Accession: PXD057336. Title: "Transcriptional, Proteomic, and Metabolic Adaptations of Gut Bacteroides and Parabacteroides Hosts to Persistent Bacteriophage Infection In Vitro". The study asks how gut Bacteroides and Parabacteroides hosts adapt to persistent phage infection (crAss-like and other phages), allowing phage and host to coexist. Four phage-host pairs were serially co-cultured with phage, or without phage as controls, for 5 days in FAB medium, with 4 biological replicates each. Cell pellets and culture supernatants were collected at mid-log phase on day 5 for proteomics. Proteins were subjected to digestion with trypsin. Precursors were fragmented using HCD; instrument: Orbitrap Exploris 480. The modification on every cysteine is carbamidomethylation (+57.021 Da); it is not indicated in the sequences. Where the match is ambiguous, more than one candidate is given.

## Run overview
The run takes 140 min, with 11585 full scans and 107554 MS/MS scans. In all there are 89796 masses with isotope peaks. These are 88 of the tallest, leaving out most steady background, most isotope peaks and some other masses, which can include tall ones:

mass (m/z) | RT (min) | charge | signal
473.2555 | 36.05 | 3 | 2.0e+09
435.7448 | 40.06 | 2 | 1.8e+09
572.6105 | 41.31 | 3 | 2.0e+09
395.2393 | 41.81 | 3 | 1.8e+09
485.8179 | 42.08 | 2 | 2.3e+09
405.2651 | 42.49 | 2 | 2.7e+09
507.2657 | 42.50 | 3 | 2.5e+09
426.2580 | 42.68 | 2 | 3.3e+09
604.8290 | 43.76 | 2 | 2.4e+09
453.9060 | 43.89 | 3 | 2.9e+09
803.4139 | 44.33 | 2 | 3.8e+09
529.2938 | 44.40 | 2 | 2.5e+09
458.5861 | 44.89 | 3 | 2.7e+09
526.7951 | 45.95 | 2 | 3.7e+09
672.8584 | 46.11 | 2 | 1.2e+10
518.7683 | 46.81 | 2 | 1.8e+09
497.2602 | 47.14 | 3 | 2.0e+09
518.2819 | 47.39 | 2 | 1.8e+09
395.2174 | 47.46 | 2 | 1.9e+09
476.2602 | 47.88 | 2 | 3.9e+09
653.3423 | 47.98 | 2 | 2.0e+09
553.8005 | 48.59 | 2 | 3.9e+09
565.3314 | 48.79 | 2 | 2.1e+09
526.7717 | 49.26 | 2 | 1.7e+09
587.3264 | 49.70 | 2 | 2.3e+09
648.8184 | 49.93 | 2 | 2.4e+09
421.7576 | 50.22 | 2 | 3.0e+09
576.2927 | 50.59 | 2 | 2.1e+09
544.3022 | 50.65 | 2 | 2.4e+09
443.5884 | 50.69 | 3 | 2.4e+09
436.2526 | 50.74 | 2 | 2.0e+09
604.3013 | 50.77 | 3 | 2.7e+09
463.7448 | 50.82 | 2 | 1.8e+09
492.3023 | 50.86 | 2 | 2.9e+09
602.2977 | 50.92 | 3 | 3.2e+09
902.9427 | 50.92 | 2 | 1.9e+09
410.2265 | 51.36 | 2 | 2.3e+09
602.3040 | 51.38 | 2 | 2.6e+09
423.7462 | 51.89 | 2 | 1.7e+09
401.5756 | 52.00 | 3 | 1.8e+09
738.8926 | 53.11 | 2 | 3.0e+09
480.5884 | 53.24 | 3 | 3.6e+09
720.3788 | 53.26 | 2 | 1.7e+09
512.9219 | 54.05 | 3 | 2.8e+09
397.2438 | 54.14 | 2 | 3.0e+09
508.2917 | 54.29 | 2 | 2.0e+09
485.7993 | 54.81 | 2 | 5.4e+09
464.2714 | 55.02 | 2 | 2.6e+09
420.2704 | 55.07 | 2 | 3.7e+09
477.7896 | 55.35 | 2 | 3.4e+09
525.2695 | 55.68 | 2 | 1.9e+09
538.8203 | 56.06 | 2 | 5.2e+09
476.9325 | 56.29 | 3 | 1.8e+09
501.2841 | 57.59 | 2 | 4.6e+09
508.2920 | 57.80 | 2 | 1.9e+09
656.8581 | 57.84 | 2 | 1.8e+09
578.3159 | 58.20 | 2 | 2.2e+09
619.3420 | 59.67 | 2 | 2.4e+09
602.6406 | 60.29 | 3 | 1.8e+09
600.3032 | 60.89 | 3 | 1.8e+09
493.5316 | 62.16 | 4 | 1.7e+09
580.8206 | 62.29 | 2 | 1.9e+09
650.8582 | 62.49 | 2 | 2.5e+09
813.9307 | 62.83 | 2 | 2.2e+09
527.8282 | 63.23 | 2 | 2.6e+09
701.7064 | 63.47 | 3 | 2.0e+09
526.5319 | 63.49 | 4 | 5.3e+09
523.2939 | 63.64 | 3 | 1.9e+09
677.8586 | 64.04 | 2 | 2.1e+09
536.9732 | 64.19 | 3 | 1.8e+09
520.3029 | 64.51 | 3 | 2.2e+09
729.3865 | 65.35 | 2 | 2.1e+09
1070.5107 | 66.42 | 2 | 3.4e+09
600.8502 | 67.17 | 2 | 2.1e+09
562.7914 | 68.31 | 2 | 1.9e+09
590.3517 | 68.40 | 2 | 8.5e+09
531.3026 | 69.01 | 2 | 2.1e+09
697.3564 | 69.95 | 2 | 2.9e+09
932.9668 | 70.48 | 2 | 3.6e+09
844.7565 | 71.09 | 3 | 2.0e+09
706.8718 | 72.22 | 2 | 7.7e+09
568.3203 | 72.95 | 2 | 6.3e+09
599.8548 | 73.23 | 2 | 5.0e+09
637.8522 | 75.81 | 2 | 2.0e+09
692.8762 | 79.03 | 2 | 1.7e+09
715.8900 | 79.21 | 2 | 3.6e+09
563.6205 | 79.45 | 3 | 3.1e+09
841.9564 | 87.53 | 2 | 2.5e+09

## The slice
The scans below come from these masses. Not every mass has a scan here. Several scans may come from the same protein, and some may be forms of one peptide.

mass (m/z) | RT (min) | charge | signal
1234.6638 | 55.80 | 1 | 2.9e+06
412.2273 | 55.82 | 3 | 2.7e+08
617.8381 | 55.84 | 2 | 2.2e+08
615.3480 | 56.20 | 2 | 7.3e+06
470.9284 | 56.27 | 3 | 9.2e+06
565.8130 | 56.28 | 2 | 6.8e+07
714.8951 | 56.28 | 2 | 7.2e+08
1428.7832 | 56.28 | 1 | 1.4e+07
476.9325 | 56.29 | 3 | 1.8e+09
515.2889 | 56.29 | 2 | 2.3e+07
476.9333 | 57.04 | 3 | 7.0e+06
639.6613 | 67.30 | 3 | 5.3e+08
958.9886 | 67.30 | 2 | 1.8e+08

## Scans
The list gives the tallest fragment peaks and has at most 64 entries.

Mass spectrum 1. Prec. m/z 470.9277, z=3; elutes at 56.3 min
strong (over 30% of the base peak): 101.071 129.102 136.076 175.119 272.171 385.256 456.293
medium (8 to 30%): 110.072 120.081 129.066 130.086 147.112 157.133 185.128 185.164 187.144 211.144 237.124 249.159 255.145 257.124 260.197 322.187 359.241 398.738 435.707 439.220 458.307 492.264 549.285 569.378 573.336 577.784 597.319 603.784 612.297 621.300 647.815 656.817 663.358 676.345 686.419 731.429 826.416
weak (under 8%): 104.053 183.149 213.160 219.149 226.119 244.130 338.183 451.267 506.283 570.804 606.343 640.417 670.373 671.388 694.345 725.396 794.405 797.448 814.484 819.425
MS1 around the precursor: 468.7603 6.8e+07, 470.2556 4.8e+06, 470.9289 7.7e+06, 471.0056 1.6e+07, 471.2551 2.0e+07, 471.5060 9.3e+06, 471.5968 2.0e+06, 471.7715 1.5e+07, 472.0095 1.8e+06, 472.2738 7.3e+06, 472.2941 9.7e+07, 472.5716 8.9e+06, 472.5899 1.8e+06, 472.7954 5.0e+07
Potential peptides:
1. AGAVTPLT[Dehydrated]HSSFLK: very low
2. AGAVTPLTHS[Dehydrated]SFLK: very low
3. AGAVTPLTHSS[Dehydrated]FLK: very low
4. AGAVT[Dehydrated]PLTHSSFLK: very low
Too few site-determining ions to place the modification firmly.
Ion assignments, taking the likeliest candidate:
101.071 a2
110.072 imm(H)
120.081 imm(F)
129.066 b2
129.102 y1-H2O
130.086 y1-NH3
147.112 y1
260.197 y2
506.283 y9++
606.343 y11++
670.373 y13++

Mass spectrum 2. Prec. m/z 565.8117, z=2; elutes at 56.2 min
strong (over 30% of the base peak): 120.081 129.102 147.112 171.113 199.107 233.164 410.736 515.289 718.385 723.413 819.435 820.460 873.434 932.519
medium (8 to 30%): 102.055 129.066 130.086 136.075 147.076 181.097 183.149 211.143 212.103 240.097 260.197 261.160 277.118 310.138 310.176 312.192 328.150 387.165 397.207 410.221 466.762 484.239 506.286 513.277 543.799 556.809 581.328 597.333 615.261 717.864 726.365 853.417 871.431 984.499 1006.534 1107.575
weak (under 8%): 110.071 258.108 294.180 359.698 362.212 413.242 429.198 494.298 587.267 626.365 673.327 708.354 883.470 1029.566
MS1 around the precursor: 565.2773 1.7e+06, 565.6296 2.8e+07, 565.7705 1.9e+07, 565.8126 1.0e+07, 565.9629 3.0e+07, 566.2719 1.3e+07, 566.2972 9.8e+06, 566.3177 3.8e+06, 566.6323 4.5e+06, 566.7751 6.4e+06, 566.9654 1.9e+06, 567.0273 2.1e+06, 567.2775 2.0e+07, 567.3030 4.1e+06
Potential peptides:
1. TPLTHSSFLK: very high
Ion assignments:
110.071 imm(H)
120.081 imm(F)
129.102 y1-H2O
130.086 y1-NH3
147.112 y1
171.113 a2
181.097 b2-H2O
183.149 PL-CO internal
199.107 b2
211.143 PL internal
233.164 FL-CO internal
260.197 y2
261.160 FL internal
294.180 b3-H2O
312.192 b3
359.698 y6++
410.221 y7++
413.242 b4
466.762 y8++
494.298 y4
506.286 y9-H2O++
515.289 y9++
556.809 precursor-H2O++
581.328 y5
718.385 y6
819.435 y7
853.417 b8-H2O
871.431 b8
932.519 y8
1029.566 y9

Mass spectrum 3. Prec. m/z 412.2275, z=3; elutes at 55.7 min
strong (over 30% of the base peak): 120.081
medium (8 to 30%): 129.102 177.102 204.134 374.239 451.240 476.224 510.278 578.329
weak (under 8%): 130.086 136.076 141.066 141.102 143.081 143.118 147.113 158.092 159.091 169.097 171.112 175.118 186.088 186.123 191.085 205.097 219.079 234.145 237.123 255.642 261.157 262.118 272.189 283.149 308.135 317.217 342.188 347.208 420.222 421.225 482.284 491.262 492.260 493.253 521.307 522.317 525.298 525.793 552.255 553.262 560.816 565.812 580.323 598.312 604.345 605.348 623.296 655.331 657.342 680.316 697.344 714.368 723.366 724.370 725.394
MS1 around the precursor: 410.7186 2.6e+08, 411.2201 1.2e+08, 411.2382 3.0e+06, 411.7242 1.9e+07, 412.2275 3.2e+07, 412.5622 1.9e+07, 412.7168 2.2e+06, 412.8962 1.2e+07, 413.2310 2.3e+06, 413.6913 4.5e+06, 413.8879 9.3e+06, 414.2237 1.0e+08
Potential peptides:
1. NARPAFGFGIGK: very high
Ion assignments:
120.081 imm(F)
129.102 y1-H2O
130.086 y1-NH3
141.102 PA-CO internal
143.118 GI-CO internal
147.113 y1
158.092 a2
169.097 PA internal
171.112 GI internal
177.102 FG-CO internal
186.088 b2
186.123 y2-H2O
204.134 y2
205.097 FG internal
255.642 b5++
261.157 y5++
262.118 GFG internal
317.217 y3
342.188 b3
374.239 y4
482.284 a5
493.253 b5-NH3
510.278 b5
521.307 y5
525.298 y10++
560.816 y11++
578.329 y6
657.342 b6
697.344 b7-NH3
714.368 b7
725.394 y7

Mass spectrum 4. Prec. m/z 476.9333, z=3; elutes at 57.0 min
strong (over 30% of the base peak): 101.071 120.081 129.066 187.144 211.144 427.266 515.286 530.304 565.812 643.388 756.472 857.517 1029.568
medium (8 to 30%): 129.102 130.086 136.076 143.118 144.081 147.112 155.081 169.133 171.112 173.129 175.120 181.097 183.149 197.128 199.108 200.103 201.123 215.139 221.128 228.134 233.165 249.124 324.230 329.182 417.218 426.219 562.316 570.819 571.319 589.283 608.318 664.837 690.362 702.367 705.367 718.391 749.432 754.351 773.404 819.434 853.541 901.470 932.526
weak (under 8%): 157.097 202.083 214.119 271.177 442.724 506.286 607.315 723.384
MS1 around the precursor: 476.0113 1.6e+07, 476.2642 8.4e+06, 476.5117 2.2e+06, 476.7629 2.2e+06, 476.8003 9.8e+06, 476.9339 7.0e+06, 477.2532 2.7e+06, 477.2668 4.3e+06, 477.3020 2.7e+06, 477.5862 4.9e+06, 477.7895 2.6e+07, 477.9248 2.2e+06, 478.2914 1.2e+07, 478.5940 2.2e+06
Against scan 2, this peptide measures about 298.17 Da heavier. Recurring here: scan 2's y1, y6, y7, y8, y9 and y9++.
Potential peptides:
1. AGAVTPLTHSSFLK: very high
Ion assignments:
101.071 a2
120.081 imm(F)
129.066 b2
129.102 y1-H2O
130.086 y1-NH3
147.112 y1
200.103 b3
228.134 GAV internal
506.286 y9-H2O++
515.286 y9++
565.812 y10++
718.391 y6
819.434 y7
932.526 y8
1029.568 y9
Likely also present: TLNSLQALYGHGR (3+, m/z 477.25): y1 175.120, b2 215.139, b3 329.182, y4 426.219, y5 589.283, y6 702.367, y7 773.404

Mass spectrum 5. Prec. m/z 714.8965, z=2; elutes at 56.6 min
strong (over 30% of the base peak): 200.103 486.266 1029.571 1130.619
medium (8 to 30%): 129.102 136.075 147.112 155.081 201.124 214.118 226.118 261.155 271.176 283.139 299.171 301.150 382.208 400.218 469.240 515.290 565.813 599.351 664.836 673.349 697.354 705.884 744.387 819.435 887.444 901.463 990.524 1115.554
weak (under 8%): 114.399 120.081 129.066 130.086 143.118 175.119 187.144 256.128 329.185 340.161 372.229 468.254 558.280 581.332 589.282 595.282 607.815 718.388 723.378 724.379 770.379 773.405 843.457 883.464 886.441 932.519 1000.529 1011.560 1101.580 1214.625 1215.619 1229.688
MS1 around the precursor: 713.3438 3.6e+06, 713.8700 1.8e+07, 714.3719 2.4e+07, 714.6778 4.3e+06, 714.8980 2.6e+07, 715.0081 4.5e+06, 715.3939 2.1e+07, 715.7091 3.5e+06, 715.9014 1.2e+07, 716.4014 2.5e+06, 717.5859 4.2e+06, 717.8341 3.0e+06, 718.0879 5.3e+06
Same neutral mass as scan 4, at another charge and at about the same time. Shared peaks include scan 4's b3, y1, y6, y7, y8, y9, y9++ and y10++.
Potential peptides:
1. AGAVTPLTHSSFLK: very high
Ion assignments:
120.081 imm(F)
129.066 b2
129.102 y1-H2O
130.086 y1-NH3
147.112 y1
200.103 b3
201.124 VT internal
271.176 a4
299.171 b4
382.208 b5-H2O
400.218 b5
468.254 b10++
515.290 y9++
565.813 y10++
581.332 y5
705.884 precursor-H2O++
718.388 y6
819.435 y7
932.519 y8
1011.560 y9-H2O
1029.571 y9
1130.619 y10
1229.688 y11
Likely also present: TLNSLQALYGHGR (2+, m/z 715.38): y1 175.119, y5 589.282, y7 773.405, y8 901.463, y10 1101.580, y11 1215.619

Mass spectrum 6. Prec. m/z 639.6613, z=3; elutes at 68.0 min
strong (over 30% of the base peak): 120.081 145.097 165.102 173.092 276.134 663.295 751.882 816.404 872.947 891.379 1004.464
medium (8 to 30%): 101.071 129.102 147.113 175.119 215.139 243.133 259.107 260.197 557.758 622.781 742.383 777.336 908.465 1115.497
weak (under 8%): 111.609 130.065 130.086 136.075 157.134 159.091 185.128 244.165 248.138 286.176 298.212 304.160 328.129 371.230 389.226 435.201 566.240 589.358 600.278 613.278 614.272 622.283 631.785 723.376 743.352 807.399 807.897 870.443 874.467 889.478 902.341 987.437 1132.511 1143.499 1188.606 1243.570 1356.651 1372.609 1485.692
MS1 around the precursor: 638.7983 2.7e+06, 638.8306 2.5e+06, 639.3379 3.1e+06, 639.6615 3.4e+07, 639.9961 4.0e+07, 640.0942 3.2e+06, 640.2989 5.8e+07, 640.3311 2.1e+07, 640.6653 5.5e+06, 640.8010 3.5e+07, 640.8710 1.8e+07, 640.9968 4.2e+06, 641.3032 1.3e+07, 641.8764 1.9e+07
Potential peptides:
1. TALEGTRPSDNWSIELK: very high
Ion assignments:
129.102 y1-H2O
130.086 y1-NH3
145.097 a2
147.113 y1
159.091 imm(W)
173.092 b2
260.197 y2
286.176 b3
371.230 y3-H2O
589.358 y5
723.376 y12++
751.882 y13++
807.399 y14-H2O++
807.897 y14-NH3++
816.404 y14++
872.947 y15++
889.478 y7
908.465 y16++
Likely also present: FQLNNPMMER (2+, m/z 640.30): y1 175.119, b2 276.134, y2 304.160, y3 435.201, y4 566.240, y5 663.295, y6 777.336, y7 891.379, y8 1004.464

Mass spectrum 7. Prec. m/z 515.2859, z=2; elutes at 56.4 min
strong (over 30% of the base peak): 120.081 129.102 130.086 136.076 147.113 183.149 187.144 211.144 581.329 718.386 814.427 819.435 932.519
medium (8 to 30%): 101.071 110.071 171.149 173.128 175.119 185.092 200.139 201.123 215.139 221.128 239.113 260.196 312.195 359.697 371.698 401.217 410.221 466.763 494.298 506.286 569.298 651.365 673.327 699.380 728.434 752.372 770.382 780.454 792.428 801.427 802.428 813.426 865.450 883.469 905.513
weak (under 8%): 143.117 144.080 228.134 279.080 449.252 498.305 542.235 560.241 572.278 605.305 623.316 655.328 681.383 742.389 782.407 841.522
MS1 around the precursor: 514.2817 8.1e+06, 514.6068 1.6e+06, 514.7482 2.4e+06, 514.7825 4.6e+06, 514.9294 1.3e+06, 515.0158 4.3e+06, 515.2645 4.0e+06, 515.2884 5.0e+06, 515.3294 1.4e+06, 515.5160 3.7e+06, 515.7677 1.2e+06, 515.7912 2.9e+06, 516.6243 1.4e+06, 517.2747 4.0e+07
Against scan 2, this peptide measures about 101.05 Da lighter. The two peak together, so the shorter may have broken off the longer in the ion source. Shared peaks include that scan's y4, y5, y6, y6++, y7, y7++, y8 and y8++. Moved by the same mass: that scan's b3 to 211.144 (b2 here), b4 to 312.195 (b3 here), b8 to 770.382 (b7 here).
Potential peptides:
1. PLTHSSFLK: very high
Ion assignments:
110.071 imm(H)
120.081 imm(F)
129.102 y1-H2O
130.086 y1-NH3
147.113 y1
183.149 a2
187.144 LT-CO internal
211.144 b2
215.139 LT internal
239.113 TH internal
260.196 y2
312.195 b3
359.697 y6++
401.217 y7-H2O++
410.221 y7++
449.252 b4
466.763 y8++
494.298 y4
506.286 precursor-H2O++
581.329 y5
605.305 b6-H2O
623.316 b6
718.386 y6
742.389 a7
752.372 b7-H2O
770.382 b7
801.427 y7-H2O
819.435 y7
865.450 b8-H2O
883.469 b8
932.519 y8

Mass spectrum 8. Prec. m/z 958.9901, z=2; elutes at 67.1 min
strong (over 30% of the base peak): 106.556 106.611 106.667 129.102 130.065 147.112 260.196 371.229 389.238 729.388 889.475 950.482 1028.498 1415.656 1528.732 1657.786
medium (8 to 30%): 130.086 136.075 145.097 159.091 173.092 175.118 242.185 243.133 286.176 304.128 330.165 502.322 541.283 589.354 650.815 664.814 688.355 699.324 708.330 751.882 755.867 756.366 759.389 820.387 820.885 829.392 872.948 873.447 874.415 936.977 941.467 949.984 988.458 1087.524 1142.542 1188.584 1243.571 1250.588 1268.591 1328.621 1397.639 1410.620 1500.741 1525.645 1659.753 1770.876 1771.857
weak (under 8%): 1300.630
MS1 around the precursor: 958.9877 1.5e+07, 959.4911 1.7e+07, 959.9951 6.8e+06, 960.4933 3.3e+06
Same neutral mass as scan 6, at another charge. Recurring here: scan 6's b2, b3, y1, y2, y5, y7, y13++ and y15++.
Potential peptides:
1. TALEGTRPSDNWSIELK: very high
Ion assignments:
129.102 y1-H2O
130.086 y1-NH3
145.097 a2
147.112 y1
159.091 imm(W)
173.092 b2
242.185 y2-H2O
243.133 LE internal
260.196 y2
286.176 b3
330.165 SIE internal
371.229 y3-H2O
389.238 y3
502.322 y4
589.354 y5
664.814 b12++
699.324 b13-H2O++
708.330 b13++
729.388 b7
751.882 y13++
755.867 b14-H2O++
756.366 b14-H2O++ iso1
820.387 b15-H2O++
820.885 b15-NH3++
829.392 b15++
872.948 y15++
873.447 y15++ iso1
889.475 y7
949.984 precursor-H2O++
950.482 precursor-NH3++
1028.498 b10
1142.542 b11
1188.584 y10
1300.630 a12
1328.621 b12
1397.639 b13-H2O
1415.656 b13
1500.741 a14
1528.732 b14
1657.786 b15
1770.876 b16

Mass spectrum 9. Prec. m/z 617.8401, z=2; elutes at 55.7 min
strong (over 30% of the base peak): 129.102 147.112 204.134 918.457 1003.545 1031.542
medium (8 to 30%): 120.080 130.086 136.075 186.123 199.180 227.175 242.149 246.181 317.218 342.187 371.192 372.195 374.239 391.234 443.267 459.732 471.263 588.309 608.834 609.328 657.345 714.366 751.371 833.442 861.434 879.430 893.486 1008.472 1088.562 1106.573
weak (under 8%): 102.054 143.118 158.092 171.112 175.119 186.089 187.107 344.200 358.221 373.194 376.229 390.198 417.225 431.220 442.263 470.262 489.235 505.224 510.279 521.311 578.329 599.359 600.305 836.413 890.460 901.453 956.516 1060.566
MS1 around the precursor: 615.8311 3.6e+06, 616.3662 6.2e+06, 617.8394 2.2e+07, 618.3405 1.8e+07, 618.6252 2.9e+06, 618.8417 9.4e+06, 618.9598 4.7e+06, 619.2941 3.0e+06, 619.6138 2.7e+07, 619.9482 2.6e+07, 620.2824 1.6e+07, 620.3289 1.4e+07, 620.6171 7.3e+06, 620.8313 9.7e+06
Same neutral mass as scan 3, in a different charge state and at about the same time. Shared peaks include scan 3's b6, b7, y1, y2, y3, y4, y5 and y6.
Potential peptides:
1. NARPAFGFGIGK: very high
Ion assignments:
120.080 imm(F)
129.102 y1-H2O
130.086 y1-NH3
143.118 GI-CO internal
147.112 y1
158.092 a2
171.112 GI internal
186.089 b2
186.123 y2-H2O
187.107 y2-NH3
204.134 y2
317.218 y3
342.187 b3
374.239 y4
431.220 b8++
459.732 b9++
510.279 b5
521.311 y5
578.329 y6
608.834 precursor-H2O++
609.328 precursor-NH3++
657.345 b6
714.366 b7
833.442 a8
861.434 b8
890.460 a9
893.486 y9
918.457 b9
1003.545 a10
1031.542 b10
1060.566 a11
1088.562 b11

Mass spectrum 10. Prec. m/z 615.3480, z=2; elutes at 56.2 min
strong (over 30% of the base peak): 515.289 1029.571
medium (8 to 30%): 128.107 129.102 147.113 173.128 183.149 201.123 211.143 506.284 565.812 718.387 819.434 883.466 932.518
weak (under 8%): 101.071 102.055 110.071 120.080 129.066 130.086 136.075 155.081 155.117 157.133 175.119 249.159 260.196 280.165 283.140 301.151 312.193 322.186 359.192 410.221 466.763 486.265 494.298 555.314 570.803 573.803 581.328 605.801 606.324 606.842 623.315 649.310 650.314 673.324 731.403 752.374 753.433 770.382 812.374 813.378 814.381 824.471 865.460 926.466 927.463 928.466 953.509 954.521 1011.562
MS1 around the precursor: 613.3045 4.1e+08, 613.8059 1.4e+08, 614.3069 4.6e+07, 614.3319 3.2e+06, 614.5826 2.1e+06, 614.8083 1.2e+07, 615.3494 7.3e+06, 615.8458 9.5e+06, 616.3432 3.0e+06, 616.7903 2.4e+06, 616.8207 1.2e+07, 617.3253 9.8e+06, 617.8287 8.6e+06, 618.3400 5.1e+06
Against scan 2, this peptide measures about 99.07 Da heavier. The peaks in common include scan 2's y5, y6, y7, y7++, y8, y8++, y9 and y9++.
Potential peptides:
1. VTPLTHSSFLK: very high
Ion assignments:
110.071 imm(H)
120.080 imm(F)
129.102 y1-H2O
130.086 y1-NH3
147.113 y1
173.128 a2
183.149 PL-CO internal
201.123 b2
211.143 PL internal
260.196 y2
280.165 b3-H2O
312.193 TPL internal
410.221 y7++
466.763 y8++
494.298 y4
506.284 y9-H2O++
515.289 y9++
565.812 y10++
581.328 y5
623.315 PLTHSS internal
718.387 y6
819.434 y7
932.518 y8
1011.562 y9-H2O
1029.571 y9

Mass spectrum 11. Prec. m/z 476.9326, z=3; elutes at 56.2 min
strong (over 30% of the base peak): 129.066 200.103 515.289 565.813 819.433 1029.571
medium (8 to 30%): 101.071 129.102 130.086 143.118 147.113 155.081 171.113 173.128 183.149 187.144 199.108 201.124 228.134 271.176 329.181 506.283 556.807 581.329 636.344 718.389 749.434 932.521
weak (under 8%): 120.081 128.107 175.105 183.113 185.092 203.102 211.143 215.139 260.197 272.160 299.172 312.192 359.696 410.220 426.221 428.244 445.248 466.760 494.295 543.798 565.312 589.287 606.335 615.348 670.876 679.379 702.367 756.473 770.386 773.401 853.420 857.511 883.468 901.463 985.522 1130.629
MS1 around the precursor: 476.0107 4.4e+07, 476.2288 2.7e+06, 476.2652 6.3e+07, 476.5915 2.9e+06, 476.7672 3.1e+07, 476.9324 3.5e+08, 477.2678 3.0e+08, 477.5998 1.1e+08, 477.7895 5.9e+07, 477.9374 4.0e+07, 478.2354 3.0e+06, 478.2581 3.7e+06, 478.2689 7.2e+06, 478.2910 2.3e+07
The same precursor as scan 4. Shared peaks include scan 4's b3, y1, y6, y7, y8, y9, y9++ and y10++.
Potential peptides:
1. AGAVTPLTHSSFLK: very high
Ion assignments:
101.071 a2
120.081 imm(F)
129.066 b2
129.102 y1-H2O
130.086 y1-NH3
143.118 AV-CO internal
147.113 y1
171.113 AV internal
173.128 VT-CO internal
183.113 VT-H2O internal
183.149 PL-CO internal
199.108 TP internal
200.103 b3
201.124 VT internal
211.143 PL internal
228.134 GAV internal
260.197 y2
271.176 a4
272.160 AVT internal
299.172 b4
312.192 TPL internal
359.696 y6++
410.220 y7++
466.760 y8++
494.295 y4
506.283 y9-H2O++
515.289 y9++
556.807 y10-H2O++
565.813 y10++
581.329 y5
606.335 y11-H2O++
615.348 y11++
679.379 y13++
718.389 y6
819.433 y7
932.521 y8
1029.571 y9
1130.629 y10
Likely also present: TLNSLQALYGHGR (3+, m/z 477.26): b2 215.139, b3 329.181, y4 426.221, y5 589.287, y6 702.367, y7 773.401, y8 901.463

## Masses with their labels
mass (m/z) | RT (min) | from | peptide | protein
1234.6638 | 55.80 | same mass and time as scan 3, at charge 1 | NARPAFGFGIGK | OmpA family protein (A0A3E4KXJ6)
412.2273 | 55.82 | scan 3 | NARPAFGFGIGK | OmpA family protein (A0A3E4KXJ6)
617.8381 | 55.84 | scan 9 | NARPAFGFGIGK | OmpA family protein (A0A3E4KXJ6)
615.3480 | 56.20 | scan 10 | VTPLTHSSFLK | OmpA family protein (A0A3E4KXJ6)
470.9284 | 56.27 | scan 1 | AGAVTPLT[Dehydrated]HSSFLK (only a guess) | OmpA family protein (A0A3E4KXJ6), if the peptide is right
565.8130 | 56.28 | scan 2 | TPLTHSSFLK | OmpA family protein (A0A3E4KXJ6)
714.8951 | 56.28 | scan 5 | AGAVTPLTHSSFLK | OmpA family protein (A0A3E4KXJ6)
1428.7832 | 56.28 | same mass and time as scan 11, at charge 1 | AGAVTPLTHSSFLK | OmpA family protein (A0A3E4KXJ6)
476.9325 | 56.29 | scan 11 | AGAVTPLTHSSFLK | OmpA family protein (A0A3E4KXJ6)
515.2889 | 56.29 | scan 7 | PLTHSSFLK | OmpA family protein (A0A3E4KXJ6)
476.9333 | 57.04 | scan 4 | AGAVTPLTHSSFLK | OmpA family protein (A0A3E4KXJ6)
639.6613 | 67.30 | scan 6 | TALEGTRPSDNWSIELK | OmpA family protein (A0A3E4KXJ6)
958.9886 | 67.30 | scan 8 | TALEGTRPSDNWSIELK | OmpA family protein (A0A3E4KXJ6)

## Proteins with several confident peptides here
- Scans 2, 3, 4, 5, 6, 7, 8, 9, 10 and 11: 6 peptides of OmpA family protein (DWX27_03690, A0A3E4KXJ6, Bacteroides intestinalis). These scans cover residues 24-66 of its 380 residues. Scan 1 may belong here too.